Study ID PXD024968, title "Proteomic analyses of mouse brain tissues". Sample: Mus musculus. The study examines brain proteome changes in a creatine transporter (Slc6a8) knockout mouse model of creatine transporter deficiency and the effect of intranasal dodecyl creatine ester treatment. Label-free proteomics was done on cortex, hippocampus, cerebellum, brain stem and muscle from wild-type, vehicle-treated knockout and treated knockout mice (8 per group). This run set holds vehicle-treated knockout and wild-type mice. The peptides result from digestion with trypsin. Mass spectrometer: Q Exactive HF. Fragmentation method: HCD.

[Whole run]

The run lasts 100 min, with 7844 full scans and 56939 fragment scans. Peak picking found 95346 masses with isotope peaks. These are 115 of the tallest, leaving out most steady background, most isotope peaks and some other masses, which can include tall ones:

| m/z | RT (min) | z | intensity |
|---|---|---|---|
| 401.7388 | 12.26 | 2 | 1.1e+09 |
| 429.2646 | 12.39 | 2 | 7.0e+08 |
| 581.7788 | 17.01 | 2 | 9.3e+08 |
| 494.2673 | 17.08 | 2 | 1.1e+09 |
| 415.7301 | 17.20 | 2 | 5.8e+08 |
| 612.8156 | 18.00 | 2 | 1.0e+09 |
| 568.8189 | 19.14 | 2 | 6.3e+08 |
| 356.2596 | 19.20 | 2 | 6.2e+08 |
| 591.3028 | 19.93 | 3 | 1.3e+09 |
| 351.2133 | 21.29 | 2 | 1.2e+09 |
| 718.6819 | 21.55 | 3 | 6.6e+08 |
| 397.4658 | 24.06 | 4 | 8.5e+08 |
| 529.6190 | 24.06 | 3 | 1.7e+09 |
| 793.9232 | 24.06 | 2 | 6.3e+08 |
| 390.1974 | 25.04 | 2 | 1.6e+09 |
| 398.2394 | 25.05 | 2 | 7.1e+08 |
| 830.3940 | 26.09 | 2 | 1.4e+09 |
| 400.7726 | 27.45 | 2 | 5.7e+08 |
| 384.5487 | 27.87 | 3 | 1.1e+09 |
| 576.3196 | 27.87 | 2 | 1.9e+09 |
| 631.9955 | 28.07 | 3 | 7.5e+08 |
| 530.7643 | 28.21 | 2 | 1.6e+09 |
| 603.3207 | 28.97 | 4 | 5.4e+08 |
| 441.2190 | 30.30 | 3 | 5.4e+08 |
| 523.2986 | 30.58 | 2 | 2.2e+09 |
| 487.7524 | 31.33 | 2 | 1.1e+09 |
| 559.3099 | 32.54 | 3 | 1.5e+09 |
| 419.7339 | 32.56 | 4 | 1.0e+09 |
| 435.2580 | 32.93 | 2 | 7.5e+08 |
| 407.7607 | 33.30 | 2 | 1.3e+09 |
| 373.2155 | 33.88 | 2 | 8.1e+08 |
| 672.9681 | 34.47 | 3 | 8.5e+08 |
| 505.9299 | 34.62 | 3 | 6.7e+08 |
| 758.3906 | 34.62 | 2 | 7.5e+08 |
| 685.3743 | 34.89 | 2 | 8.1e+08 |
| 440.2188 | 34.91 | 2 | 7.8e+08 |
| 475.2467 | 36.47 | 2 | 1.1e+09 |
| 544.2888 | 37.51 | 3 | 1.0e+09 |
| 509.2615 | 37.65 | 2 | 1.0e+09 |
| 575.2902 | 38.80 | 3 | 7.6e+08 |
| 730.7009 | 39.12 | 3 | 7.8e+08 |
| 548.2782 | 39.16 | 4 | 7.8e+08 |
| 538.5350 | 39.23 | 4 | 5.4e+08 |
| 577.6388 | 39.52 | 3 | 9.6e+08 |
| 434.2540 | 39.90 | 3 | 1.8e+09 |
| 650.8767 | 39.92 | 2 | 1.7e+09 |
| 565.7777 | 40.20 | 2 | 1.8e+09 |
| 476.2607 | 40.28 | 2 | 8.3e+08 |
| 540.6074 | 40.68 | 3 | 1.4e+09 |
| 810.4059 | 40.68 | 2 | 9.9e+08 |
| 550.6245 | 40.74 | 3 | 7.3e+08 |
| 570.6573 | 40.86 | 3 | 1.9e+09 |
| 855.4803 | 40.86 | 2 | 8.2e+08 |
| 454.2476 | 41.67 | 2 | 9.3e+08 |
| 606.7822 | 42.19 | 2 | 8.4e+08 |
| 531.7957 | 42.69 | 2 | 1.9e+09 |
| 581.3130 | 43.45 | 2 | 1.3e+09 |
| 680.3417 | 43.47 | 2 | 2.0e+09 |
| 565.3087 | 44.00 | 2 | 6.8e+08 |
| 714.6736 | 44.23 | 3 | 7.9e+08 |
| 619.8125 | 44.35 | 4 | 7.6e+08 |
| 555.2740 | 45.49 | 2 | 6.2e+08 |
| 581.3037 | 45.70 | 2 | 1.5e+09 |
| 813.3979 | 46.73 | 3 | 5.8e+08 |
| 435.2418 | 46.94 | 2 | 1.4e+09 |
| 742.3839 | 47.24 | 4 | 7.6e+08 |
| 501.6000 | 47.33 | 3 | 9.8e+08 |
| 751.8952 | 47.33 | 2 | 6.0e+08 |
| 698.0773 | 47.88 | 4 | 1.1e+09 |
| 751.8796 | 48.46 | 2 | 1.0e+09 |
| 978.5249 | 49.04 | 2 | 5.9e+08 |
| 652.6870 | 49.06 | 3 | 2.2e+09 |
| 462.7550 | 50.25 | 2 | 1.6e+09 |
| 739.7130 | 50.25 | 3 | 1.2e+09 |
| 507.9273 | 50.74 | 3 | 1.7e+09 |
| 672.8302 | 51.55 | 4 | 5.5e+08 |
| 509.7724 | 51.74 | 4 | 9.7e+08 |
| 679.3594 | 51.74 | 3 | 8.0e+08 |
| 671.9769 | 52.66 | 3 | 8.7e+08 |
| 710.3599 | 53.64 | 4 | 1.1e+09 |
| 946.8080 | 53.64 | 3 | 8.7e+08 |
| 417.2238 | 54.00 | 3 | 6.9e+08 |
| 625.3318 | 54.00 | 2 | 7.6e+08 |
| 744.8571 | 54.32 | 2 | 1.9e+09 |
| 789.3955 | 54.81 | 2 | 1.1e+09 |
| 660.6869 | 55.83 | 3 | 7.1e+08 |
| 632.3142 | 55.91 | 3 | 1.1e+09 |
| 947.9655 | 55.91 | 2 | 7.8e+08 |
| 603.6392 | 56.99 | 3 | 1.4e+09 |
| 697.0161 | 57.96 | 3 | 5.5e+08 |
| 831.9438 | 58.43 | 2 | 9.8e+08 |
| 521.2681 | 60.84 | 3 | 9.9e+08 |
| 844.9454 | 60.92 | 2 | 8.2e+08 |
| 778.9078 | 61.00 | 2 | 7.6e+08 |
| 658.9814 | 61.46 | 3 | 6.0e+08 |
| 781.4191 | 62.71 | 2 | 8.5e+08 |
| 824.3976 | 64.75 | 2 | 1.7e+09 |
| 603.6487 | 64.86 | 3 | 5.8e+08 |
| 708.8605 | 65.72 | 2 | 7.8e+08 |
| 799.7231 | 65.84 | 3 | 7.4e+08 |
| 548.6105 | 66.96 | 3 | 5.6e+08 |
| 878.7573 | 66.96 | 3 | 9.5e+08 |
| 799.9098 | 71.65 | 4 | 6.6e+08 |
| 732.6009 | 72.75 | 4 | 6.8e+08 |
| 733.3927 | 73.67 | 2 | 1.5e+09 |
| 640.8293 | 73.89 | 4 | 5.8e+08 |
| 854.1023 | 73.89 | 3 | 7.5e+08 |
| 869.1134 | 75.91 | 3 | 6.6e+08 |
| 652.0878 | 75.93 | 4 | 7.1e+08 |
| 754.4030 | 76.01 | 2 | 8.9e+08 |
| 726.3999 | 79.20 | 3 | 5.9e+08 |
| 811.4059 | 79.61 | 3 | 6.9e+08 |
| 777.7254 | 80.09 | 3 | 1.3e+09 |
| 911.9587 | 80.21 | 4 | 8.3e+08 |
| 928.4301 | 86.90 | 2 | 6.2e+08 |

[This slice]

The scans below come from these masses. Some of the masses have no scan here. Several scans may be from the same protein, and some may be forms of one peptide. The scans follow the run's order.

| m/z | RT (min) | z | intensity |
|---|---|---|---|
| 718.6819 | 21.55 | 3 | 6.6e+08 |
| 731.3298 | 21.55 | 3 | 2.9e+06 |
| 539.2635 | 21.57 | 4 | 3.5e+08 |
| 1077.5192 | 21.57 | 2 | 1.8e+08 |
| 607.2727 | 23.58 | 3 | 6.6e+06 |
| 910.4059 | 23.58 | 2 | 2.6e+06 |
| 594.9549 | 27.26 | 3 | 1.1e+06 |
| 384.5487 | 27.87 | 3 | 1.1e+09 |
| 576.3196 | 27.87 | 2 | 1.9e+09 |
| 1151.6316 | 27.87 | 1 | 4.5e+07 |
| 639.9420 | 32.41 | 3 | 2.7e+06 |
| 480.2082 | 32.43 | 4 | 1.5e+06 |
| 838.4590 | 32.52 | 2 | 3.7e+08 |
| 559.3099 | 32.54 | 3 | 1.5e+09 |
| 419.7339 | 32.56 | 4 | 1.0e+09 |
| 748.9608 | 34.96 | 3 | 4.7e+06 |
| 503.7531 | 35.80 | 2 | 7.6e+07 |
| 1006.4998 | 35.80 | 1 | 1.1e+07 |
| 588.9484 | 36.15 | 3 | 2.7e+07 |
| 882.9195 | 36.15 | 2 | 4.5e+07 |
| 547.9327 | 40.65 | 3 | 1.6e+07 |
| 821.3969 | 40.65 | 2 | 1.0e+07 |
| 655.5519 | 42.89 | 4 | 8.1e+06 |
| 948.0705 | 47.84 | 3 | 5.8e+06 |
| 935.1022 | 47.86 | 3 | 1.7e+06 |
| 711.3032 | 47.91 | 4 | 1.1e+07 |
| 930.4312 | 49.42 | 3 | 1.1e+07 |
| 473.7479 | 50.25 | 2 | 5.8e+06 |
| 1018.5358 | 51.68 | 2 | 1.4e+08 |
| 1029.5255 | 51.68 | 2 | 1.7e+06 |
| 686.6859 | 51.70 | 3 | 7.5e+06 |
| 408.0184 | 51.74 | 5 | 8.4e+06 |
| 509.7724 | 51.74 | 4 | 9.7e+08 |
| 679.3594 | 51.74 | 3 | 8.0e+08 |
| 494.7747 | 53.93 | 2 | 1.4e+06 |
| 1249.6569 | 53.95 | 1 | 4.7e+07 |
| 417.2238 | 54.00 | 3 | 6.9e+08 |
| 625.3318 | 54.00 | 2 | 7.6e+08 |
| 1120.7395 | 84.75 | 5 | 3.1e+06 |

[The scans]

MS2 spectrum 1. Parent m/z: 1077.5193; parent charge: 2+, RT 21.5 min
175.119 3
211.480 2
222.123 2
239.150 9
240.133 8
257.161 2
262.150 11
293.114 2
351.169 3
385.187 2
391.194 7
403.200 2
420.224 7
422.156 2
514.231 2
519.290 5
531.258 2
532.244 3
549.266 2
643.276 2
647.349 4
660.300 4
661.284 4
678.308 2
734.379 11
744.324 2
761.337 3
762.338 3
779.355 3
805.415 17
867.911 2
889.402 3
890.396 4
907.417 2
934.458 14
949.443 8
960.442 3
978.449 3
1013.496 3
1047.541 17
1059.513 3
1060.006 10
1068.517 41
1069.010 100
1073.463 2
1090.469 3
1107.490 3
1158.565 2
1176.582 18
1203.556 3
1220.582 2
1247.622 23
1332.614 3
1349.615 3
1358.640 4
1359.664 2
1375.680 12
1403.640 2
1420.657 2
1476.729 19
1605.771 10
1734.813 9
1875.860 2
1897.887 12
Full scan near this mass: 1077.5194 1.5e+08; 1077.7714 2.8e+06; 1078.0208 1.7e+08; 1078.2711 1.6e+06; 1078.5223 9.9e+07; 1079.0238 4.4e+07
Call: QKYEETQAELEASQKESR
Match confidence: high, 99%
From: Myosin-4 (Myh4, Q5SX39)
What each peak is: 175.119 is y1, 239.150 is b2-H2O, 240.133 is b2-NH3, 257.161 is b2, 262.150 is y2, 293.114 is int YE, 391.194 is y3, 403.200 is b3-NH3, 420.224 is b3, 422.156 is int YEE, 519.290 is y4, 531.258 is b4-H2O, 532.244 is b4-NH3, 549.266 is b4, 647.349 is y5, 660.300 is b5-H2O, 661.284 is b5-NH3, 678.308 is b5, 734.379 is y6, 779.355 is b6, 805.415 is y7, 867.911 is y15 2+, 889.402 is b7-H2O, 890.396 is b7-NH3, 907.417 is b7, 934.458 is y8, 949.443 is y16 2+, 960.442 is b8-H2O, 978.449 is b8, 1013.496 is y17 2+, 1047.541 is y9, 1068.517 is precursor-H2O 2+, 1069.010 is precursor-NH3 2+, 1090.469 is b9-NH3, 1107.490 is b9, 1158.565 is y10-H2O, 1176.582 is y10, 1203.556 is b10-NH3, 1220.582 is b10, 1247.622 is y11, 1349.615 is b11, 1375.680 is y12, 1403.640 is b12-NH3, 1420.657 is b12, 1476.729 is y13, 1605.771 is y14, 1734.813 is y15, 1875.860 is b16-NH3, 1897.887 is y16

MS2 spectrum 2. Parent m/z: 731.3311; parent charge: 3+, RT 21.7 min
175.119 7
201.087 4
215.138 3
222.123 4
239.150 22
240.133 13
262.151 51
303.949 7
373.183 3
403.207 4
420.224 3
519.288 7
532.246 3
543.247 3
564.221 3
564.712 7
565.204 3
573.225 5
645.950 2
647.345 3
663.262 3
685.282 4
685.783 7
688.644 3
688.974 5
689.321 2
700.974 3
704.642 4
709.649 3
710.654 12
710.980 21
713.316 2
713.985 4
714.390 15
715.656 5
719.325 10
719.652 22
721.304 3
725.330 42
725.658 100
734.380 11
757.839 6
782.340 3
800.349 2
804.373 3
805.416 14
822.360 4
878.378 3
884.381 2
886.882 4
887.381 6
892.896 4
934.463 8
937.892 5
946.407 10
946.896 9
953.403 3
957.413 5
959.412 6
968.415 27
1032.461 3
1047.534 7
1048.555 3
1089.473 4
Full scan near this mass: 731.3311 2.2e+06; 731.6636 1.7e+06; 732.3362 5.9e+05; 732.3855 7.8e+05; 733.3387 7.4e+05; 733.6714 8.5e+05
Compared with scan 1, this peptide measures about 37.95 Da heavier. Recurring here: that scan's y1, y2, y4, y5, y6, y7, y8 and y9. Shifted by that mass, divided by the ion's charge: that scan's y15 2+ to 886.882, y16 2+ to 968.415, y17 2+ to 1032.461.
Call: QKYEETQAELEASQKESR with a calcium ion in place of two protons (+37.947 Da) (unlocalised)
Match confidence: fairly high, 90%
From: Myosin-4 (Myh4, Q5SX39)
What each peak is: 175.119 is y1, 201.087 is int EA, 239.150 is b2-H2O, 240.133 is b2-NH3, 262.151 is y2, 373.183 is y3-H2O, 403.207 is y7 2+, 420.224 is b3, 519.288 is y4, 564.221 is b9-H2O 2+, 564.712 is b9-NH3 2+, 573.225 is b9 2+, 645.950 is y16 3+, 647.345 is y5, 685.282 is b11-H2O 2+, 688.644 is y17 3+, 688.974 is y17 3+ isotope, 725.330 is precursor-H2O 3+, 725.658 is precursor-NH3 3+, 734.380 is y6, 757.839 is y13 2+, 805.416 is y7, 822.360 is y14 2+, 878.378 is y15-NH3 2+, 886.882 is y15 2+, 887.381 is y15 2+ isotope, 934.463 is y8, 957.413 is b16-NH3 2+, 959.412 is y16-H2O 2+, 968.415 is y16 2+, 1032.461 is y17 2+, 1047.534 is y9

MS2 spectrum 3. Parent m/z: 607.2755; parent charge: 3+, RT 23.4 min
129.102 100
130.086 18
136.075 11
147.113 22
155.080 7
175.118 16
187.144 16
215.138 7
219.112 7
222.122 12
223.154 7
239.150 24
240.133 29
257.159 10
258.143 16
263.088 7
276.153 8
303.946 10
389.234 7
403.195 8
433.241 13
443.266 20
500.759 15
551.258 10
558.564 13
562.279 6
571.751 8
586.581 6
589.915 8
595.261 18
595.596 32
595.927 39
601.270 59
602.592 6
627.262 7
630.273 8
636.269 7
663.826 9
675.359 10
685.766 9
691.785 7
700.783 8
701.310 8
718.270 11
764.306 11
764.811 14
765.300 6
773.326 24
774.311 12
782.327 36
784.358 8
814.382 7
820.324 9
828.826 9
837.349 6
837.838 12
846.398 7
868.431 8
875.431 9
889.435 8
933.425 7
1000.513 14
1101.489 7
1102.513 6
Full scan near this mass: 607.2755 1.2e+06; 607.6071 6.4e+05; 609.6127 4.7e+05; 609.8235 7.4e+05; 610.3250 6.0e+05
Relative to scan 2, this peptide measures about 372.17 Da lighter. Shifted by that mass, divided by the ion's charge: scan 2's y7 to 433.241 (y4 here), y9 to 675.359 (y6 here), y14 2+ to 636.269 (y11 2+ here), y15 2+ to 700.783 (y12 2+ here), y16 2+ to 782.327 (y13 2+ here).
Call: QKYEETQAELEASQK with a potassium ion in place of a proton (+37.956 Da); the site is not settled
Match confidence: fairly high, 90%
From: Myosin-4 (Myh4, Q5SX39)
What each peak is: 129.102 is y1-H2O, 130.086 is y1-NH3, 136.075 is imm. Y, 147.113 is y1, 239.150 is b2-H2O, 240.133 is b2-NH3, 257.159 is b2, 258.143 is y2-NH3, 403.195 is b3-NH3, 433.241 is y4, 562.279 is y5, 601.270 is precursor-H2O 3+, 627.262 is y11-H2O 2+, 636.269 is y11 2+, 675.359 is y6, 685.766 is b11-NH3 2+, 691.785 is y12-H2O 2+, 700.783 is y12 2+, 764.306 is b13-H2O 2+, 764.811 is b13-NH3 2+, 773.326 is b13 2+, 782.327 is y13 2+, 828.826 is b14-NH3 2+, 837.349 is b14 2+, 875.431 is y8

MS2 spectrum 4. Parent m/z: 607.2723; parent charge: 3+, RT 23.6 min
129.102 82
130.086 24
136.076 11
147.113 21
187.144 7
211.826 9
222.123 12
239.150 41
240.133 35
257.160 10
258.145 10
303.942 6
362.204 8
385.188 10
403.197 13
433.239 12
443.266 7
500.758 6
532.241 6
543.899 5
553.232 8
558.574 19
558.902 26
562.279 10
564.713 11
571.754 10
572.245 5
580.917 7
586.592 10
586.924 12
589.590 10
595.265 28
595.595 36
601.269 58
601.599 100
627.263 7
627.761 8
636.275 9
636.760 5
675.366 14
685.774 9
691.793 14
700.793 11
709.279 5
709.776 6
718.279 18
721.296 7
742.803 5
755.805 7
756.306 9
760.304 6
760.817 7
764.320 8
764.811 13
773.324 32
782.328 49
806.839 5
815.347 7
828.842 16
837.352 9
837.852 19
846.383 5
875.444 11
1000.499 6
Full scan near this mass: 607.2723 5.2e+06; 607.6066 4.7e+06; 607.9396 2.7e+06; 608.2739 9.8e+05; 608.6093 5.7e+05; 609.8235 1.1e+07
Compared with scan 2, this peptide measures about 372.18 Da lighter. Shifted by that mass: that scan's y4 to 147.113 (y1 here), y6 to 362.204 (y3 here), y7 to 433.239 (y4 here), y8 to 562.279 (y5 here), y9 to 675.366 (y6 here).
Call: QKYEETQAELEASQK and a calcium ion in place of two protons (+37.947 Da), position not fixed by the fragments
Match confidence: fairly high, 90%
From: Myosin-4 (Myh4, Q5SX39)
What each peak is: 129.102 is y1-H2O, 130.086 is y1-NH3, 136.076 is imm. Y, 147.113 is y1, 239.150 is b2-H2O, 240.133 is b2-NH3, 257.160 is b2, 258.145 is y2-NH3, 362.204 is y3, 403.197 is b3-NH3, 433.239 is y4, 532.241 is b4-NH3, 562.279 is y5, 564.713 is b9-NH3 2+, 601.269 is precursor-H2O 3+, 601.599 is precursor-NH3 3+, 627.263 is y11-H2O 2+, 627.761 is y11-NH3 2+, 636.275 is y11 2+, 675.366 is y6, 685.774 is b11-NH3 2+, 691.793 is y12-H2O 2+, 700.793 is y12 2+, 721.296 is b12-NH3 2+, 764.320 is b13-H2O 2+, 764.811 is b13-NH3 2+, 773.324 is b13 2+, 782.328 is y13 2+, 828.842 is b14-NH3 2+, 837.352 is b14 2+, 837.852 is y14-NH3 2+, 846.383 is y14 2+, 875.444 is y8

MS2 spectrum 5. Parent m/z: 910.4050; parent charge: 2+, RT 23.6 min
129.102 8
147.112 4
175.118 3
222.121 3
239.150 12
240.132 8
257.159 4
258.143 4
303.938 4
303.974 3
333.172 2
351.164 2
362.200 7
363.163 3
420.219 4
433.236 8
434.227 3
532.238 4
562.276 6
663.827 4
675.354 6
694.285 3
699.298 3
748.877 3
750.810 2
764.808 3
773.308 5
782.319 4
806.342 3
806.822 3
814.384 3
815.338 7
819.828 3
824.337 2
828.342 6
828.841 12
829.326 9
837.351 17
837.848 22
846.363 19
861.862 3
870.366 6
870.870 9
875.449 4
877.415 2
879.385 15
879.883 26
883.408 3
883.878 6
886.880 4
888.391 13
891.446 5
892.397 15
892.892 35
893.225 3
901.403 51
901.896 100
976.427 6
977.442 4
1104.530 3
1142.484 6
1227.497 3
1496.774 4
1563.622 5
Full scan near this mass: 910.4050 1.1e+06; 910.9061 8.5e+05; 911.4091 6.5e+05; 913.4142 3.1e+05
Same neutral mass as scan 4, in a different charge state and at about the same time. A modification may sit on another residue here, which would move the fragments between the two sites. Recurring here: scan 4's b13 2+, b14 2+, y1, y3, y4, y5, y6 and y13 2+.
Call: QKYEETQAELEASQK with a calcium ion in place of two protons (+37.947 Da) (unlocalised)
Match confidence: fairly high, 90%
From: Myosin-4 (Myh4, Q5SX39)
What each peak is: 129.102 is y1-H2O, 147.112 is y1, 239.150 is b2-H2O, 240.132 is b2-NH3, 257.159 is b2, 258.143 is y2-NH3, 362.200 is y3, 420.219 is b3, 433.236 is y4, 532.238 is b4-NH3, 562.276 is y5, 675.354 is y6, 694.285 is b11 2+, 764.808 is b13-NH3 2+, 773.308 is b13 2+, 782.319 is y13 2+, 824.337 is y7-H2O, 828.342 is b14-H2O 2+, 828.841 is b14-NH3 2+, 837.351 is b14 2+, 837.848 is y14-NH3 2+, 846.363 is y14 2+, 901.403 is precursor-H2O 2+, 901.896 is precursor-NH3 2+, 1142.484 is y10, 1563.622 is y13

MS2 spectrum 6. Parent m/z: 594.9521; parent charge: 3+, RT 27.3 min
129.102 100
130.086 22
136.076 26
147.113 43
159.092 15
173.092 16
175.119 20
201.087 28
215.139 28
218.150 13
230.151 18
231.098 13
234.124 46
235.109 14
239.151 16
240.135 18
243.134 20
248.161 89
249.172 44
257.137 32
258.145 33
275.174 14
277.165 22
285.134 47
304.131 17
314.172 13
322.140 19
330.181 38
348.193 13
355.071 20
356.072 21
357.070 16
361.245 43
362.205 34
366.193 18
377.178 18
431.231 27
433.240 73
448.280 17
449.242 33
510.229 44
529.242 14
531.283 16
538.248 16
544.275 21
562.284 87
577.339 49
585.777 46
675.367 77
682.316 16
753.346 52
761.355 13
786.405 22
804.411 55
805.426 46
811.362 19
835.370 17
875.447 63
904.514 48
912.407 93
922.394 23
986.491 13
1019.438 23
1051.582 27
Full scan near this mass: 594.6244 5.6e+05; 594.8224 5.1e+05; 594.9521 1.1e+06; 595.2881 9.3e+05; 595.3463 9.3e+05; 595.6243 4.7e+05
Compared with scan 4, this peptide measures about 36.96 Da lighter. Recurring here: that scan's y1, y3, y4, y5, y6 and y8. Shifted by that mass, divided by the ion's charge: that scan's y12 2+ to 682.316.
Call: QKYEETQ(+0.98)AELEASQK
Match confidence: low, 50%
Close rivals: QKYEETQAELEASQK picked at isotope +1 (low, 40%)
Either deamidation, or the instrument picked a heavier isotope.
From: Myosin-4 (Myh4, Q5SX39)
What each peak is (first sequence): 129.102 is y1-H2O, 130.086 is y1-NH3, 136.076 is imm. Y, 147.113 is y1, 173.092 is y3-NH3 2+, 239.151 is b2-H2O, 240.135 is b2-NH3, 258.145 is y2-NH3, 275.174 is y2, 314.172 is int AEL, 362.205 is y3, 433.240 is y4, 544.275 is y5-H2O, 562.284 is y5, 675.367 is y6, 682.316 is y12 2+, 786.405 is y7-H2O, 804.411 is y7, 875.447 is y8

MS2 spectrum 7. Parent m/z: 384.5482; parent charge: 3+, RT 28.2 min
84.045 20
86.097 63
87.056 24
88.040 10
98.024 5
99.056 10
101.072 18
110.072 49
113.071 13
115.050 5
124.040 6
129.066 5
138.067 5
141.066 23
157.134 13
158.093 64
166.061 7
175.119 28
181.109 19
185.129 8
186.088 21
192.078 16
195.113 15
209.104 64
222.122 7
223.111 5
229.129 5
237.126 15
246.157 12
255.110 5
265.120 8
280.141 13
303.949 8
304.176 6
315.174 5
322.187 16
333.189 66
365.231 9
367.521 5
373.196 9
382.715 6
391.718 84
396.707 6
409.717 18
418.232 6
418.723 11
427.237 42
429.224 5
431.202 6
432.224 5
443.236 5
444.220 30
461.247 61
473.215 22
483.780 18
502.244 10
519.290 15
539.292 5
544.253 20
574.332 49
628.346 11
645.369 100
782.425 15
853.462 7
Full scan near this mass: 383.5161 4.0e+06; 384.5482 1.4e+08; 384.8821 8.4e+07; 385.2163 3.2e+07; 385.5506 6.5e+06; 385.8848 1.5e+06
Call: NALAHALQSAR
Match confidence: high, 99%
From: Myosin-4 (Myh4, Q5SX39) (or a close relative)
What each peak is: 84.045 is imm. Q-NH3, 86.097 is imm. L/I, 87.056 is a1, 101.072 is imm. Q, 110.072 is imm. H, 157.134 is int AL-CO, 158.093 is a2, 175.119 is y1, 181.109 is int AH-CO, 185.129 is int AL, 186.088 is b2, 209.104 is int AH, 222.122 is y4-H2O 2+, 229.129 is y2-NH3, 246.157 is y2, 280.141 is int AHA, 315.174 is y3-H2O, 322.187 is int LAH, 333.189 is y3, 382.715 is y7-H2O 2+, 391.718 is y7 2+, 418.232 is y8-H2O 2+, 418.723 is y8-NH3 2+, 427.237 is y8 2+, 443.236 is y4-H2O, 444.220 is y4-NH3, 461.247 is y4, 483.780 is y9 2+, 574.332 is y5, 628.346 is y6-NH3, 645.369 is y6, 782.425 is y7, 853.462 is y8

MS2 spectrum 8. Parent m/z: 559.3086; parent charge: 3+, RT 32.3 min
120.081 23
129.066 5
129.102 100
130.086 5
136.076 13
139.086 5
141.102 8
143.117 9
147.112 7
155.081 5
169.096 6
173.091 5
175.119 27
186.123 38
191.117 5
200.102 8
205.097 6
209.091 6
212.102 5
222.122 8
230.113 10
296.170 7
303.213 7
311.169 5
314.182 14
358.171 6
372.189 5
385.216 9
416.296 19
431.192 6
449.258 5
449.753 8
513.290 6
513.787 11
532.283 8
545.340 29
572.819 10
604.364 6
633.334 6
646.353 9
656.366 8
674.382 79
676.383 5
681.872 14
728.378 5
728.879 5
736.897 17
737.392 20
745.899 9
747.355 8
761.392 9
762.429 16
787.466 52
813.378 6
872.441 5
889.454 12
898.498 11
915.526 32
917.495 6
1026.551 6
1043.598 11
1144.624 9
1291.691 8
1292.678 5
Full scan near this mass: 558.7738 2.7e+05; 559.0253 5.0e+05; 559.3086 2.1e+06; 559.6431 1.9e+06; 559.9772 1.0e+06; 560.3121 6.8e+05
Call: GKQAFTQQIEELKR
Match confidence: high, 99%
From: Myosin-4 (Myh4, Q5SX39) (or a close relative)
What each peak is: 120.081 is imm. F, 169.096 is b2-NH3, 175.119 is y1, 186.123 is b2, 200.102 is int QA, 212.102 is int TQ-H2O, 230.113 is int TQ, 296.170 is b3-H2O, 303.213 is y2, 314.182 is b3, 358.171 is int TQQ, 385.216 is b4, 416.296 is y3, 449.258 is y7-H2O 2+, 449.753 is y7-NH3 2+, 513.290 is y8-H2O 2+, 513.787 is y8-NH3 2+, 532.283 is b5, 545.340 is y4, 572.819 is y9 2+, 633.334 is b6, 646.353 is y10 2+, 656.366 is y5-H2O, 674.382 is y5, 681.872 is y11 2+, 736.897 is y12-H2O 2+, 737.392 is y12-NH3 2+, 745.899 is y12 2+, 761.392 is b7, 787.466 is y6, 889.454 is b8, 898.498 is y7-NH3, 915.526 is y7, 1026.551 is y8-NH3, 1144.624 is y9, 1291.691 is y10

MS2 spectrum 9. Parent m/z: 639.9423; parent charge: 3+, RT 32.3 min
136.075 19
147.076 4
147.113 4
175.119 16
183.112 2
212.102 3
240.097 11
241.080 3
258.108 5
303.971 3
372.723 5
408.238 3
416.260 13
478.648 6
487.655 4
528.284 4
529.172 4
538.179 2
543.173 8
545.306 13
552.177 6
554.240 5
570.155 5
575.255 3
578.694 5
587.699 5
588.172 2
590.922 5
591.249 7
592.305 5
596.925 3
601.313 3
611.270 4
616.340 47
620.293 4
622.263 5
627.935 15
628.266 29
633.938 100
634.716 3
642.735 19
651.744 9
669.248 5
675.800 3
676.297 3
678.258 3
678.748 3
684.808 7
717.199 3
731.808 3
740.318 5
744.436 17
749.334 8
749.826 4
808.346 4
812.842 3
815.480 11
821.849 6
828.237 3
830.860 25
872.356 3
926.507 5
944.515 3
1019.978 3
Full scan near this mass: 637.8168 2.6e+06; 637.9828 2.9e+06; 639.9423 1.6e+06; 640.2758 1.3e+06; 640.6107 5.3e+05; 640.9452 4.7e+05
Call: EQYEEEQEAKAELQR, carrying a calcium ion in place of two protons (+37.947 Da) at an undetermined site
Match confidence: fairly high, 90%
From: Myosin-4 (Myh4, Q5SX39) (or a close relative)
What each peak is: 136.075 is imm. Y, 175.119 is y1, 240.097 is b2-H2O, 241.080 is b2-NH3, 258.108 is b2, 372.723 is y6 2+, 408.238 is y7 2+, 416.260 is y3, 528.284 is y4-NH3, 545.306 is y4, 554.240 is y13 3+, 592.305 is y10-H2O 2+, 596.925 is y14 3+, 601.313 is y10 2+, 616.340 is y5, 633.938 is precursor-H2O 3+, 642.735 is b10-H2O 2+, 651.744 is b10 2+, 675.800 is y11-H2O 2+, 676.297 is y11-NH3 2+, 678.258 is b11-H2O 2+, 678.748 is b11-NH3 2+, 684.808 is y11 2+, 717.199 is b5, 740.318 is y12-H2O 2+, 744.436 is y6, 749.334 is y12 2+, 815.480 is y7, 821.849 is y13-H2O 2+, 828.237 is b6-H2O, 830.860 is y13 2+, 872.356 is b14 2+, 926.507 is y8-H2O, 944.515 is y8

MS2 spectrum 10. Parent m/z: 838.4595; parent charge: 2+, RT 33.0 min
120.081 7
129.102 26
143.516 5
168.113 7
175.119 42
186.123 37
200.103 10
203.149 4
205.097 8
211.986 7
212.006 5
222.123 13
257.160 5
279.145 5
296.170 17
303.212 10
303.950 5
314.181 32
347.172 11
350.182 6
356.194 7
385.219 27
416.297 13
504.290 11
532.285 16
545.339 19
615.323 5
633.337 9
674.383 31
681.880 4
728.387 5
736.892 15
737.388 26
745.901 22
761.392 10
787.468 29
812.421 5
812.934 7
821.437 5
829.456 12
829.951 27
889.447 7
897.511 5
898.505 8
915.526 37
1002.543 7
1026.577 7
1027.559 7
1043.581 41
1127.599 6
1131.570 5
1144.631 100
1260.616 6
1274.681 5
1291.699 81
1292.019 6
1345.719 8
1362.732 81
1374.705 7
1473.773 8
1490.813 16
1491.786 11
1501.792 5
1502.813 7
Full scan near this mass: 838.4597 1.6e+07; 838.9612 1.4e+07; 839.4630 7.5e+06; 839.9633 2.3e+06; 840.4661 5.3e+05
The same neutral mass as scan 8, in a different charge state. Recurring here: that scan's y4, y5, y6, y7, y9, y10, y11 2+ and y12 2+.
Call: GKQAFTQQIEELKR
Match confidence: high, 99%
From: Myosin-4 (Myh4, Q5SX39) (or a close relative)
What each peak is: 120.081 is imm. F, 168.113 is b2-H2O, 175.119 is y1, 186.123 is b2, 200.103 is int QA, 257.160 is int KQ, 296.170 is b3-H2O, 303.212 is y2, 314.181 is b3, 347.172 is int QAF, 385.219 is b4, 416.297 is y3, 504.290 is a5, 532.285 is b5, 545.339 is y4, 615.323 is b6-H2O, 633.337 is b6, 674.383 is y5, 681.880 is y11 2+, 736.892 is y12-H2O 2+, 737.388 is y12-NH3 2+, 745.901 is y12 2+, 761.392 is b7, 787.468 is y6, 829.456 is precursor-H2O 2+, 829.951 is precursor-NH3 2+, 889.447 is b8, 897.511 is y7-H2O, 898.505 is y7-NH3, 915.526 is y7, 1002.543 is b9, 1043.581 is y8, 1127.599 is y9-NH3, 1131.570 is b10, 1144.631 is y9, 1260.616 is b11, 1274.681 is y10-NH3, 1291.699 is y10, 1345.719 is y11-NH3, 1362.732 is y11, 1473.773 is y12-NH3, 1501.792 is b13

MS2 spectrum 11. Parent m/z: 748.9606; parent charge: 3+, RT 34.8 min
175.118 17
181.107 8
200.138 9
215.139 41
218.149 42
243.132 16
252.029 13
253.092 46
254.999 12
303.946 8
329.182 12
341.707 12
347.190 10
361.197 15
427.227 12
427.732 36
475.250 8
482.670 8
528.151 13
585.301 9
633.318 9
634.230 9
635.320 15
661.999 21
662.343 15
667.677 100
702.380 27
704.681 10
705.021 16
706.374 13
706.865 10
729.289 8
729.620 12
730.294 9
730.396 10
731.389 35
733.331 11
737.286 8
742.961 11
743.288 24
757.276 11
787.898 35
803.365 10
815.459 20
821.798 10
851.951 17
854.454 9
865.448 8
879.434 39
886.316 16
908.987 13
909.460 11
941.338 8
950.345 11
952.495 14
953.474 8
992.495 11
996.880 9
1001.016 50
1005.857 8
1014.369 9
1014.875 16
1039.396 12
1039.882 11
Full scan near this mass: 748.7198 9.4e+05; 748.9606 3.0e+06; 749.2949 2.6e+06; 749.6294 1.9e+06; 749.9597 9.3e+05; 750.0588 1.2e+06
Call: HDC(+57.02)DLLREQYEEEQEAK and an iron(III) ion in place of three protons (+52.911 Da), position not fixed by the fragments
Match confidence: low, 40%
From: Myosin-4 (Myh4, Q5SX39) (or a close relative), if the peptide is right
What each peak is: 200.138 is y2-H2O, 218.149 is y2, 253.092 is b2, 329.182 is y3-H2O, 347.190 is y3, 475.250 is y4, 528.151 is b4, 733.331 is y6, 737.286 is y11-H2O 2+, 742.961 is precursor-H2O 3+, 743.288 is precursor-NH3 3+, 941.338 is b14-NH3 2+, 996.880 is y15 2+, 1005.857 is b15-NH3 2+, 1014.369 is b15 2+, 1014.875 is b15 2+ isotope

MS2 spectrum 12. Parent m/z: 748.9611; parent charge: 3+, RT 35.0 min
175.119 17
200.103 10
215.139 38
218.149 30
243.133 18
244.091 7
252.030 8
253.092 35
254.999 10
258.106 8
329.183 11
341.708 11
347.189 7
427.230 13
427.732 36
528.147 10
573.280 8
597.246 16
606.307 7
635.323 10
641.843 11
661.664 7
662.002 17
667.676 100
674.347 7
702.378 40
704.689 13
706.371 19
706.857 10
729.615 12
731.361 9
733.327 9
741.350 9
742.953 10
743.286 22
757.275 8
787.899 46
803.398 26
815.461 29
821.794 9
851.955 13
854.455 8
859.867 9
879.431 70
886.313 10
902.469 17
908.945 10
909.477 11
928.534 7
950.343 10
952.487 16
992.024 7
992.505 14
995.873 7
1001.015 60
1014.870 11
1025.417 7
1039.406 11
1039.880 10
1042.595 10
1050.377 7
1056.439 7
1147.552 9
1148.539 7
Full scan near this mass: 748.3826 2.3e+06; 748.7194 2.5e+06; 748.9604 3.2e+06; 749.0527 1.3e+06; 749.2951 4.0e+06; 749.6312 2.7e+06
Call: HDC(+57.02)DLLREQYEEEQEAK, carrying an iron(III) ion in place of three protons (+52.911 Da) at an undetermined site
Match confidence: low, 40%
From: Myosin-4 (Myh4, Q5SX39) (or a close relative), if the peptide is right
What each peak is: 218.149 is y2, 253.092 is b2, 329.183 is y3-H2O, 347.189 is y3, 528.147 is b4, 733.327 is y6, 742.953 is precursor-H2O 3+, 743.286 is precursor-NH3 3+, 1025.417 is y8

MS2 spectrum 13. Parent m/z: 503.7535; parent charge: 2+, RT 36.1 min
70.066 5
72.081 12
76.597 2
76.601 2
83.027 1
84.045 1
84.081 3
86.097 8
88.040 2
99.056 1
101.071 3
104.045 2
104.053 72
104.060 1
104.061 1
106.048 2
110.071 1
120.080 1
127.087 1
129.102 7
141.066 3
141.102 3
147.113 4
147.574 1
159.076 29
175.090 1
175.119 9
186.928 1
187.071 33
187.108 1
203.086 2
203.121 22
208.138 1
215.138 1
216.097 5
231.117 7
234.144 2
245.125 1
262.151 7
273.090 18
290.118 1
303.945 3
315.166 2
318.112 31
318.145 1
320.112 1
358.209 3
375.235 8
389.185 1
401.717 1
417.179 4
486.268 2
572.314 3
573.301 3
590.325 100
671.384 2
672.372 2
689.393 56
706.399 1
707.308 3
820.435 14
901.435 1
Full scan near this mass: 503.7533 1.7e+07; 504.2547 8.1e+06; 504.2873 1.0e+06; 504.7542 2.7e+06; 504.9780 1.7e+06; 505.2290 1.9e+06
Call: DAMVSQLSR
Match confidence: high, 99%
From: Myosin-4 (Myh4, Q5SX39)
What each peak is: 72.081 is imm. V, 84.045 is imm. Q-NH3, 86.097 is imm. L/I, 88.040 is a1, 101.071 is imm. Q, 104.053 is imm. M, 159.076 is a2, 175.090 is int AM-CO, 175.119 is y1, 187.071 is b2, 187.108 is int VS, 203.086 is int AM, 203.121 is int MV-CO, 216.097 is int SQ, 231.117 is int MV, 245.125 is y2-NH3, 262.151 is y2, 290.118 is a3, 315.166 is int VSQ, 318.112 is b3, 358.209 is y3-NH3, 375.235 is y3, 389.185 is a4, 401.717 is y7-H2O 2+, 417.179 is b4, 486.268 is y4-NH3, 572.314 is y5-H2O, 573.301 is y5-NH3, 590.325 is y5, 671.384 is y6-H2O, 672.372 is y6-NH3, 689.393 is y6, 820.435 is y7

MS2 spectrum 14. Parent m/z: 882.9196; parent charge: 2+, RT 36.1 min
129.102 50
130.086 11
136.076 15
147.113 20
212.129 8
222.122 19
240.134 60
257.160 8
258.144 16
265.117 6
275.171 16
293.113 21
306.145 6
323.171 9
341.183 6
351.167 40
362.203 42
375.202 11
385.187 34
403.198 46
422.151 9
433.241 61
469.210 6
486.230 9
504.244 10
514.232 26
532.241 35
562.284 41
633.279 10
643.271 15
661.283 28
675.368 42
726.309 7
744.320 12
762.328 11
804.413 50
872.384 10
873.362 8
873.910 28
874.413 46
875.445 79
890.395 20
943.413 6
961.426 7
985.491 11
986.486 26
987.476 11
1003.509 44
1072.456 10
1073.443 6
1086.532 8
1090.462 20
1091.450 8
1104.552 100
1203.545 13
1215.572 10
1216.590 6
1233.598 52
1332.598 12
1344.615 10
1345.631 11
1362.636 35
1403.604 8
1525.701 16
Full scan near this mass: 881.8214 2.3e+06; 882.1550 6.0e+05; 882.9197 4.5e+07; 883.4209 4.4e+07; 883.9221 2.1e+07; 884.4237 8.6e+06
Against scan 4, the neutral mass is about 54.97 Da lighter. Shared peaks include scan 4's y1, y3, y4, y5, y6 and y8.
Call: (-17.03)-QKYEETQAELEASQK
Match confidence: high, 99%
From: Myosin-4 (Myh4, Q5SX39)
What each peak is: 129.102 is y1-H2O, 130.086 is y1-NH3, 136.076 is imm. Y, 147.113 is y1, 222.122 is b2-H2O, 240.134 is b2, 257.160 is y2-H2O, 258.144 is y2-NH3, 265.117 is int YE-CO, 275.171 is y2, 293.113 is int YE, 362.203 is y3, 375.202 is a3, 385.187 is b3-H2O, 403.198 is b3, 433.241 is y4, 504.244 is a4, 514.232 is b4-H2O, 532.241 is b4, 562.284 is y5, 643.271 is b5-H2O, 661.283 is b5, 675.368 is y6, 744.320 is b6-H2O, 762.328 is b6, 804.413 is y7, 872.384 is b7-H2O, 873.362 is b7-NH3, 873.910 is precursor-H2O 2+, 874.413 is precursor-NH3 2+, 875.445 is y8, 890.395 is b7, 943.413 is b8-H2O, 961.426 is b8, 985.491 is y9-H2O, 986.486 is y9-NH3, 1003.509 is y9, 1072.456 is b9-H2O, 1073.443 is b9-NH3, 1086.532 is y10-H2O, 1090.462 is b9, 1104.552 is y10, 1203.545 is b10, 1215.572 is y11-H2O, 1233.598 is y11, 1332.598 is b11, 1344.615 is y12-H2O, 1362.636 is y12, 1525.701 is y13

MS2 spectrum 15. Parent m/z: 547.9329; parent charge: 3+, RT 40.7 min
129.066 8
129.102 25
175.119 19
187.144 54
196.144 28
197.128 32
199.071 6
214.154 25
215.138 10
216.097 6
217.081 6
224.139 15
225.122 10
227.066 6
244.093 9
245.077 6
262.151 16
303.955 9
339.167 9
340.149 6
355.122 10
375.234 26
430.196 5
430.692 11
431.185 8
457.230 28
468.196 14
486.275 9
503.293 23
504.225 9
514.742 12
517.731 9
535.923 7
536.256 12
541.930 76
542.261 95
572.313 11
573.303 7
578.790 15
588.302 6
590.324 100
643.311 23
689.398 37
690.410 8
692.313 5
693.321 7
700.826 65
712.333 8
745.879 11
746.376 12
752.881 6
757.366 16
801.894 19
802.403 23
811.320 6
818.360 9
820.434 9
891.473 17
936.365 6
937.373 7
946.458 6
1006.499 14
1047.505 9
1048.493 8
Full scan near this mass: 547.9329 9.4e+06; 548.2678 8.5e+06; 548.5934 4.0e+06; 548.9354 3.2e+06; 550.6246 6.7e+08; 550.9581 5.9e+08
Compared with scan 13, this peptide measures about 635.28 Da heavier. The peaks in common include that scan's y1, y2, y3, y5, y6 and y7.
Call: QLDEKDAMVSQLSR plus a sodium ion in place of a proton (+21.982 Da), site not determined
Match confidence: fairly high, 90%
From: Myosin-4 (Myh4, Q5SX39)
What each peak is: 175.119 is y1, 214.154 is a2, 216.097 is int SQ, 224.139 is b2-H2O, 225.122 is b2-NH3, 262.151 is y2, 339.167 is b3-H2O, 340.149 is b3-NH3, 375.234 is y3, 468.196 is b8-H2O 2+, 503.293 is y4, 517.731 is b9-H2O 2+, 541.930 is precursor-H2O 3+, 542.261 is precursor-NH3 3+, 572.313 is y5-H2O, 573.303 is y5-NH3, 590.324 is y5, 643.311 is y11 2+, 689.398 is y6, 692.313 is y12-NH3 2+, 700.826 is y12 2+, 757.366 is y13 2+, 820.434 is y7, 891.473 is y8, 936.365 is b8-NH3, 1006.499 is y9

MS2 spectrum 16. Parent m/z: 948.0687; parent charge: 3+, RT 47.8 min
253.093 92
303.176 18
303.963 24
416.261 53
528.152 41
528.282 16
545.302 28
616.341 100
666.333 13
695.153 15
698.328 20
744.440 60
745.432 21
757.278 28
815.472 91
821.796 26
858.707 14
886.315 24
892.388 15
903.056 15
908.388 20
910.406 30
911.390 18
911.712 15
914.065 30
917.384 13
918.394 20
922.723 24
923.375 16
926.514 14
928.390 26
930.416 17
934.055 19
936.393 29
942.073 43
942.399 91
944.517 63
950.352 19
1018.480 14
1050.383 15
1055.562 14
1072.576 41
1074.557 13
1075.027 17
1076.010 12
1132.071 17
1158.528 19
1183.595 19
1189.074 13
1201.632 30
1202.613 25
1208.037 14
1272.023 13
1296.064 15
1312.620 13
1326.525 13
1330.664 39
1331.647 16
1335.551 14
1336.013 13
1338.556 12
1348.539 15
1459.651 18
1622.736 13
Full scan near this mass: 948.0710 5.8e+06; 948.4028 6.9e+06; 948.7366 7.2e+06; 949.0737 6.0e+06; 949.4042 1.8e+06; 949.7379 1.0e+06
Compared with scan 9, this peptide measures about 924.38 Da heavier. Shared peaks include scan 9's y3, y4, y5, y6, y7 and y8.
Call: HDC(+57.02)DLLREQYEEEQEAKAELQR + an iron(III) ion in place of three protons (+52.911 Da) (site open)
Match confidence: fairly high, 90%
From: Myosin-4 (Myh4, Q5SX39) (or a close relative)
What each peak is: 303.176 is y2, 416.261 is y3, 528.282 is y4-NH3, 545.302 is y4, 616.341 is y5, 744.440 is y6, 815.472 is y7, 926.514 is y8-H2O, 942.073 is precursor-H2O 3+, 942.399 is precursor-NH3 3+, 944.517 is y8, 1018.480 is y16 2+, 1055.562 is y9-NH3, 1072.576 is y9, 1075.027 is y17 2+, 1183.595 is y10-H2O, 1189.074 is y19 2+, 1201.632 is y10, 1330.664 is y11, 1622.736 is y13

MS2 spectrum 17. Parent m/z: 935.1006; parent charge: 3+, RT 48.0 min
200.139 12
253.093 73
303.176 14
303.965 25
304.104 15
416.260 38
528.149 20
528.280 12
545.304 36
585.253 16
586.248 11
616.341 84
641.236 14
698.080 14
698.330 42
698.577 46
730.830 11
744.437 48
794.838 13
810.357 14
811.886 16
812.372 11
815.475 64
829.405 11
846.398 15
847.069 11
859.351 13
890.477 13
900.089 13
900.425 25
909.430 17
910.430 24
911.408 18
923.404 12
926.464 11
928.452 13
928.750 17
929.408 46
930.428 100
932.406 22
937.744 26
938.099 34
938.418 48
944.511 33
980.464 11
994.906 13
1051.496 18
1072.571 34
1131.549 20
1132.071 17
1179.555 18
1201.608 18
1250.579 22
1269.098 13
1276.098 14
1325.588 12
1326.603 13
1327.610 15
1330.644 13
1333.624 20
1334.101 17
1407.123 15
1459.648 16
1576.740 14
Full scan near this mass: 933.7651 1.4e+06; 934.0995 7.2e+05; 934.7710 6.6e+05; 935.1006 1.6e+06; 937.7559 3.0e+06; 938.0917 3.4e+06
Relative to scan 16, this peptide measures about 38.90 Da lighter. The peaks in common include scan 16's y4, y5, y6, y7, y8, y9, y10 and y11.
Call: HDC(+57.02)DLLR(+14.02)EQYEEEQEAKAELQR
Match confidence: low, 50%
Close rivals: HDC(+57.02)DLLRE(+14.02)QYEEEQEAKAELQR (very low, 30%)
The doubt is over which residue is modified.
From: Myosin-4 (Myh4, Q5SX39) (or a close relative), if the peptide is right
What each peak is (first sequence): 253.093 is b2, 303.176 is y2, 416.260 is y3, 528.149 is b4, 528.280 is y4-NH3, 545.304 is y4, 616.341 is y5, 641.236 is b5, 744.437 is y6, 811.886 is y13 2+, 815.475 is y7, 944.511 is y8, 994.906 is b15 2+, 1072.571 is y9, 1201.608 is y10, 1276.098 is y20 2+, 1326.603 is b10-H2O, 1327.610 is b10-H2O isotope, 1330.644 is y11, 1333.624 is y21 2+

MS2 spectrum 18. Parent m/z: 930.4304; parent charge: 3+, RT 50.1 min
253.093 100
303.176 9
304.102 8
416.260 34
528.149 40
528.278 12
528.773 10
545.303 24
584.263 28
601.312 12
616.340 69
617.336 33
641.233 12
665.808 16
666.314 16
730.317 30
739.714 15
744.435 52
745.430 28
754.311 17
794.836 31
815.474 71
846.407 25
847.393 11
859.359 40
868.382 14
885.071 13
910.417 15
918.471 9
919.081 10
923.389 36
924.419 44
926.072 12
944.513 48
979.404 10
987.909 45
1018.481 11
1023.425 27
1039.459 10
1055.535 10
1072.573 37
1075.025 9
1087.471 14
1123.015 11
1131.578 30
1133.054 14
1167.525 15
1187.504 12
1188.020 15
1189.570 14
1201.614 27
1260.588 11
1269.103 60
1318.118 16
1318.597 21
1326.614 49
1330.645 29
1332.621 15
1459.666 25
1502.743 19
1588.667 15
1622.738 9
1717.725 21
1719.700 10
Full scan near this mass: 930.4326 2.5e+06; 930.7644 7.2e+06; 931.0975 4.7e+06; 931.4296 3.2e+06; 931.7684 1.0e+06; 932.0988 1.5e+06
Against scan 16, the neutral mass is about 52.91 Da lighter. The peaks in common include scan 16's y6, y7, y8, y9, y10, y11, y16 2+ and y17 2+.
Call: HDC(+57.02)DLLREQYEEEQEAKAELQR
Match confidence: high, 99%
From: Myosin-4 (Myh4, Q5SX39) (or a close relative)
What each peak is: 253.093 is b2, 303.176 is y2, 416.260 is y3, 528.149 is b4, 528.278 is y4-NH3, 545.303 is y4, 584.263 is b9 2+, 601.312 is y10 2+, 616.340 is y5, 641.233 is b5, 730.317 is b11 2+, 744.435 is y6, 754.311 is b6, 794.836 is b12 2+, 815.474 is y7, 846.407 is y20 3+, 859.359 is b13 2+, 910.417 is b7, 923.389 is b14 2+, 924.419 is precursor-H2O 3+, 944.513 is y8, 979.404 is b15-NH3 2+, 987.909 is b15 2+, 1018.481 is y16 2+, 1023.425 is b16 2+, 1039.459 is b8, 1055.535 is y9-NH3, 1072.573 is y9, 1075.025 is y17 2+, 1087.471 is b17 2+, 1131.578 is y18 2+, 1167.525 is b9, 1187.504 is b19 2+, 1201.614 is y10, 1260.588 is y20-NH3 2+, 1269.103 is y20 2+, 1326.614 is y21 2+, 1330.645 is y11, 1588.667 is b12

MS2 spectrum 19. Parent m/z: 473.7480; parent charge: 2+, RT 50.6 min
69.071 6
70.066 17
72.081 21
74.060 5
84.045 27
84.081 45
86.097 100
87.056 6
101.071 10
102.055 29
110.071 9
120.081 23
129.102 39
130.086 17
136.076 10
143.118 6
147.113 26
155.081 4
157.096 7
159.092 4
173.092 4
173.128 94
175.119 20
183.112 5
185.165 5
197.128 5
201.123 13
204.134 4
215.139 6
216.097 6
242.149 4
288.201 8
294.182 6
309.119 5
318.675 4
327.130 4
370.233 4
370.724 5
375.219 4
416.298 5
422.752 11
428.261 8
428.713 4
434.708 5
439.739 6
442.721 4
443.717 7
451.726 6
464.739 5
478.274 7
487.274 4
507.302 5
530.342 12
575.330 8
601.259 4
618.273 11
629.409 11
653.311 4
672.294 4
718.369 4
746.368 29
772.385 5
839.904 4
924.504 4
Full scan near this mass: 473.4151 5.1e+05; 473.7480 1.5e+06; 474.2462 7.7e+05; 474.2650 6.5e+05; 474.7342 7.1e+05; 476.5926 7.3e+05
Call: no peptide assigned

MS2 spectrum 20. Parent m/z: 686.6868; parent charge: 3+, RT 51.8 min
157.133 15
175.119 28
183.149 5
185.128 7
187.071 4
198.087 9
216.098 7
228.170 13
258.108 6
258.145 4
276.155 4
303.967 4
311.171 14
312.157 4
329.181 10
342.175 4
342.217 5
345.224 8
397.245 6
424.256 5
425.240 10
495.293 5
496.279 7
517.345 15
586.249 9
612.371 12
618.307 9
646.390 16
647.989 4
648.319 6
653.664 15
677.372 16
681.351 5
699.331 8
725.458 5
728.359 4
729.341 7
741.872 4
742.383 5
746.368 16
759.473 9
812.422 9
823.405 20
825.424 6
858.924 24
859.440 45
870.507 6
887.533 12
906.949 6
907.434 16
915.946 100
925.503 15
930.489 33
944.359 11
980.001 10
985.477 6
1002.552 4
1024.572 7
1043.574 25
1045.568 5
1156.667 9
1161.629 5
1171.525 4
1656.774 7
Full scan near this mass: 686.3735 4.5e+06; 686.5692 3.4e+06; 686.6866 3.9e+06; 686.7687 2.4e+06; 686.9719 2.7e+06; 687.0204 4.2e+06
Call: VKNAYEESLDQLETLKR and a sodium ion in place of a proton (+21.982 Da), position not fixed by the fragments
Match confidence: fairly high, 90%
From: Myosin-4 (Myh4, Q5SX39)
What each peak is: 175.119 is y1, 228.170 is b2, 342.217 is b3, 517.345 is y4, 646.390 is y5, 653.664 is y16 3+, 741.872 is y12 2+, 759.473 is y6, 823.405 is y13 2+, 858.924 is y14 2+, 870.507 is y7-NH3, 887.533 is y7, 906.949 is y15-H2O 2+, 907.434 is y15-NH3 2+, 915.946 is y15 2+, 980.001 is y16 2+, 1002.552 is y8, 1171.525 is b10

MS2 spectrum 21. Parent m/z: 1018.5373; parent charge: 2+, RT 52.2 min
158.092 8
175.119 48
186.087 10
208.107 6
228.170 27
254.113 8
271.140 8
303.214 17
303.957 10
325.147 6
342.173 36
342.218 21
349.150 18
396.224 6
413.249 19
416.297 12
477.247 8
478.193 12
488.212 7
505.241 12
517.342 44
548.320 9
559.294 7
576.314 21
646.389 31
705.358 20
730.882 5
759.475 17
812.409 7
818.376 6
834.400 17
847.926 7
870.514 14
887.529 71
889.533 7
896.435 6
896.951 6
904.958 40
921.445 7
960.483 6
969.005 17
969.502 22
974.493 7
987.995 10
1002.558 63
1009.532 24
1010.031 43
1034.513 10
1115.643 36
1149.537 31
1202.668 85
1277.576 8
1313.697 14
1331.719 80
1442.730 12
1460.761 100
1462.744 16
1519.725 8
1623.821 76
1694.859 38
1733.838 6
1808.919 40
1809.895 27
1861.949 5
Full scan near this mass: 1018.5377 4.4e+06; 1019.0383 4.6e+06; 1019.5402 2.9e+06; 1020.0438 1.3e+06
Compared with scan 20, this peptide measures about 21.98 Da lighter. Recurring here: scan 20's b2, b3, y1, y4, y5, y6, y7 and y8. Shifted by that mass, divided by the ion's charge: scan 20's b10 to 1149.537, y12 2+ to 730.882, y13 2+ to 812.409, y14 2+ to 847.926, y15 2+ to 904.958.
Call: VKNAYEESLDQLETLKR
Match confidence: high, 99%
From: Myosin-4 (Myh4, Q5SX39)
What each peak is: 158.092 is y1-NH3, 175.119 is y1, 186.087 is int NA, 228.170 is b2, 303.214 is y2, 342.218 is b3, 349.150 is int NAY, 396.224 is b4-NH3, 413.249 is b4, 416.297 is y3, 477.247 is int KNAY, 478.193 is int NAYE, 517.342 is y4, 548.320 is a5, 559.294 is b5-NH3, 576.314 is b5, 646.389 is y5, 705.358 is b6, 730.882 is y12 2+, 759.475 is y6, 812.409 is y13 2+, 834.400 is b7, 847.926 is y14 2+, 870.514 is y7-NH3, 887.529 is y7, 896.435 is y15-NH3 2+, 904.958 is y15 2+, 921.445 is b8, 960.483 is y16-NH3 2+, 969.005 is y16 2+, 969.502 is y16 2+ isotope, 1002.558 is y8, 1009.532 is precursor-H2O 2+, 1010.031 is precursor-NH3 2+, 1034.513 is b9, 1115.643 is y9, 1149.537 is b10, 1202.668 is y10, 1313.697 is y11-H2O, 1331.719 is y11, 1442.730 is y12-H2O, 1460.761 is y12, 1519.725 is b13, 1623.821 is y13, 1694.859 is y14, 1733.838 is b15, 1808.919 is y15, 1861.949 is b16

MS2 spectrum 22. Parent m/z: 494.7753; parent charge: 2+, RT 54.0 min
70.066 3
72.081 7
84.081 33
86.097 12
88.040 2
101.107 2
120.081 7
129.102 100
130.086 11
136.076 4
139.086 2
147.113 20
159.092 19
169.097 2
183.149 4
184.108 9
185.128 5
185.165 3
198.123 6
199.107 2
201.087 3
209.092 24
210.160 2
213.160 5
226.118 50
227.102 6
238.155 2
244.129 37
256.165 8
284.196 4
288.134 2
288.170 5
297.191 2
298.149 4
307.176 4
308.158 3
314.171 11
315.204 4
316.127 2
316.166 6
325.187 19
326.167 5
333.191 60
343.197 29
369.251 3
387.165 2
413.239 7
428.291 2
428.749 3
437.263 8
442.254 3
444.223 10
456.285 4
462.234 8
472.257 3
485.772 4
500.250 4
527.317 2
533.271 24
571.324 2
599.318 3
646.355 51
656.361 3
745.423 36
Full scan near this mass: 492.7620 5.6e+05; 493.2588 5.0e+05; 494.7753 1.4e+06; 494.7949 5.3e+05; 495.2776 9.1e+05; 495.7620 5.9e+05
Call: DKVLAEWK
Match confidence: high, 99%
From: Myosin-4 (Myh4, Q5SX39) (or a close relative)
What each peak is: 72.081 is imm. V, 84.081 is imm. K-NH3, 86.097 is imm. L/I, 88.040 is a1, 101.107 is imm. K, 129.102 is y1-H2O, 130.086 is y1-NH3, 147.113 is y1, 159.092 is imm. W, 185.128 is int LA, 185.165 is int VL-CO, 201.087 is int AE, 213.160 is int VL, 226.118 is b2-H2O, 227.102 is b2-NH3, 244.129 is b2, 284.196 is int VLA, 288.134 is int EW-CO, 314.171 is int LAE, 315.204 is a3, 316.127 is int EW, 316.166 is y2-NH3, 325.187 is b3-H2O, 326.167 is b3-NH3, 333.191 is y2, 343.197 is b3, 387.165 is int AEW, 413.239 is int VLAE, 428.749 is y7-NH3 2+, 437.263 is y7 2+, 444.223 is y3-H2O, 456.285 is b4, 462.234 is y3, 485.772 is precursor-H2O 2+, 500.250 is int LAEW, 527.317 is b5, 533.271 is y4, 646.355 is y5, 656.361 is b6, 745.423 is y6

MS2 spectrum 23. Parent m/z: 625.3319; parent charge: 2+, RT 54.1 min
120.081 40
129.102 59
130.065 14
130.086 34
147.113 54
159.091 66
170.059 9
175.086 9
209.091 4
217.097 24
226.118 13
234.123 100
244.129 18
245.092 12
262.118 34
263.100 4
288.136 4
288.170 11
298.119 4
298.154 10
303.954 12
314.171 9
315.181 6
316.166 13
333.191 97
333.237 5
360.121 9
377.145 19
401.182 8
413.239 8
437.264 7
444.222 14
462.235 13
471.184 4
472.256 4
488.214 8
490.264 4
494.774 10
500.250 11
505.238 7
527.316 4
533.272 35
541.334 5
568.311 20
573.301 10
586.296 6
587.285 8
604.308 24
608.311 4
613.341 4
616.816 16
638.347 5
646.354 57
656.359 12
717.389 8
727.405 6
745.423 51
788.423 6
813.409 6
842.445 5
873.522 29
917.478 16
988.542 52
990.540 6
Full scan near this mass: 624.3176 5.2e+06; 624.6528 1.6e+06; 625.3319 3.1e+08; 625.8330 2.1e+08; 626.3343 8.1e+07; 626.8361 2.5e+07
Against scan 22, the neutral mass is about 261.11 Da heavier. Recurring here: that scan's y1, y2, y3, y4, y5, y6 and y7 2+. Shifted by that mass: that scan's b2 to 505.238 (b4 here), b3 to 604.308 (b5 here), b4 to 717.389 (b6 here), b5 to 788.423 (b7 here), b6 to 917.478 (b8 here).
Call: NFDKVLAEWK
Match confidence: high, 99%
From: Myosin-4 (Myh4, Q5SX39) (or a close relative)
What each peak is: 120.081 is imm. F, 129.102 is y1-H2O, 130.086 is y1-NH3, 147.113 is y1, 159.091 is imm. W, 234.123 is a2, 244.129 is int DK, 245.092 is b2-NH3, 262.118 is b2, 263.100 is int FD, 314.171 is int LAE, 315.181 is y2-H2O, 316.166 is y2-NH3, 333.191 is y2, 360.121 is b3-NH3, 377.145 is b3, 413.239 is int VLAE, 437.264 is y7 2+, 444.222 is y3-H2O, 462.235 is y3, 488.214 is b4-NH3, 490.264 is int FDKV, 494.774 is y8 2+, 500.250 is int LAEW, 505.238 is b4, 533.272 is y4, 568.311 is y9 2+, 586.296 is b5-H2O, 587.285 is b5-NH3, 604.308 is b5, 616.816 is precursor-NH3 2+, 646.354 is y5, 717.389 is b6, 727.405 is y6-H2O, 745.423 is y6, 788.423 is b7, 873.522 is y7, 917.478 is b8, 988.542 is y8

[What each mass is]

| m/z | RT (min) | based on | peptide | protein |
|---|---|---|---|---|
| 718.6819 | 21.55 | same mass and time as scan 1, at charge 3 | QKYEETQAELEASQKESR | Myh4 |
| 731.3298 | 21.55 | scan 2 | QKYEETQAELEASQKESR with a calcium ion in place of two protons (+37.947 Da); the site is not settled | Myh4 |
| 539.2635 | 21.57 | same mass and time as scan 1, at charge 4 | QKYEETQAELEASQKESR | Myh4 |
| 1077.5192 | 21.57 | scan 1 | QKYEETQAELEASQKESR | Myh4 |
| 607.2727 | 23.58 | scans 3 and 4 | QKYEETQAELEASQK with a calcium ion in place of two protons (+37.947 Da) (unlocalised) | Myh4 |
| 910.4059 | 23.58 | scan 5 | QKYEETQAELEASQK and a calcium ion in place of two protons (+37.947 Da), position not fixed by the fragments | Myh4 |
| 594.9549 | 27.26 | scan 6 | QKYEETQ(+0.98)AELEASQK (uncertain) | Myh4 |
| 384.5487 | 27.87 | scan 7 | NALAHALQSAR | Myh4 (or a close relative) |
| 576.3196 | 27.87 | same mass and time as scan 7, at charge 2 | NALAHALQSAR | Myh4 (or a close relative) |
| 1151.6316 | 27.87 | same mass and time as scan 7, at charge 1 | NALAHALQSAR | Myh4 (or a close relative) |
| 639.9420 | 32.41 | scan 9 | EQYEEEQEAKAELQR with a calcium ion in place of two protons (+37.947 Da); the site is not settled | Myh4 (or a close relative) |
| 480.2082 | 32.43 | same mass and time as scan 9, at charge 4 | EQYEEEQEAKAELQR + a calcium ion in place of two protons (+37.947 Da) (site open) | Myh4 (or a close relative) |
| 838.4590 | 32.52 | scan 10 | GKQAFTQQIEELKR | Myh4 (or a close relative) |
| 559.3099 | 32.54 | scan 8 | GKQAFTQQIEELKR | Myh4 (or a close relative) |
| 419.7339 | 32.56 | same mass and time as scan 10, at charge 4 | GKQAFTQQIEELKR | Myh4 (or a close relative) |
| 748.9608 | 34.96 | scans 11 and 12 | HDC(+57.02)DLLREQYEEEQEAK + an iron(III) ion in place of three protons (+52.911 Da) (site open) (only a guess) | Myh4 (or a close relative), if the peptide is right |
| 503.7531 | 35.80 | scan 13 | DAMVSQLSR | Myh4 |
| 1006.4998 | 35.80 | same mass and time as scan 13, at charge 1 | DAMVSQLSR | Myh4 |
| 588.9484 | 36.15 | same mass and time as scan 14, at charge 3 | (-17.03)-QKYEETQAELEASQK | Myh4 |
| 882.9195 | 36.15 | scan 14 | (-17.03)-QKYEETQAELEASQK | Myh4 |
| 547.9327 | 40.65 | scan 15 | QLDEKDAMVSQLSR with a sodium ion in place of a proton (+21.982 Da) (unlocalised) | Myh4 |
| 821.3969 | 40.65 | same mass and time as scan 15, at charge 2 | QLDEKDAMVSQLSR plus a sodium ion in place of a proton (+21.982 Da), site not determined | Myh4 |
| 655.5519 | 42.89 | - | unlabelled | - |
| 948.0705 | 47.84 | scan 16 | HDC(+57.02)DLLREQYEEEQEAKAELQR plus an iron(III) ion in place of three protons (+52.911 Da), site not determined | Myh4 (or a close relative) |
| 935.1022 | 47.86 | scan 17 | HDC(+57.02)DLLR(+14.02)EQYEEEQEAKAELQR (uncertain) | Myh4 (or a close relative), if the peptide is right |
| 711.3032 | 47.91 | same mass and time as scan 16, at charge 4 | HDC(+57.02)DLLREQYEEEQEAKAELQR and an iron(III) ion in place of three protons (+52.911 Da), position not fixed by the fragments | Myh4 (or a close relative) |
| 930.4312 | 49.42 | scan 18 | HDC(+57.02)DLLREQYEEEQEAKAELQR | Myh4 (or a close relative) |
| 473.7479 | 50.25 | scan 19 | unlabelled | - |
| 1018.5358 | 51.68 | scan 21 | VKNAYEESLDQLETLKR | Myh4 |
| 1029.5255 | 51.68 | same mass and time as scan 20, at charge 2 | VKNAYEESLDQLETLKR, carrying a sodium ion in place of a proton (+21.982 Da) at an undetermined site | Myh4 |
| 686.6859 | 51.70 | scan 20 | VKNAYEESLDQLETLKR, carrying a sodium ion in place of a proton (+21.982 Da) at an undetermined site | Myh4 |
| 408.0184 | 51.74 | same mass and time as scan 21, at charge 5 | VKNAYEESLDQLETLKR | Myh4 |
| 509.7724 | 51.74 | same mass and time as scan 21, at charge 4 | VKNAYEESLDQLETLKR | Myh4 |
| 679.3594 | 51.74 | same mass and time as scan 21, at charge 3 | VKNAYEESLDQLETLKR | Myh4 |
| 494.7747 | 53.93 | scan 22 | DKVLAEWK | Myh4 (or a close relative) |
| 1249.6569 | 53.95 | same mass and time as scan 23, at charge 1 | NFDKVLAEWK | Myh4 (or a close relative) |
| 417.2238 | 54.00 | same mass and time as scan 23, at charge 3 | NFDKVLAEWK | Myh4 (or a close relative) |
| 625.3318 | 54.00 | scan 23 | NFDKVLAEWK | Myh4 (or a close relative) |
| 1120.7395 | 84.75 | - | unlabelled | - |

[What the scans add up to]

- Scans 1, 2, 3, 4, 5, 6, 7, 8, 9, 10, 13, 14, 15, 16, 18, 20, 21, 22 and 23: 11 peptides of Myosin-4 (Myh4, Q5SX39). These scans cover residues 1294-1321, 1331-1363, 1452-1479 and 1488-1504 of its 1939 residues. 6 of the peptides could also come from a close relative. Scans 11, 12 and 17 may belong here too.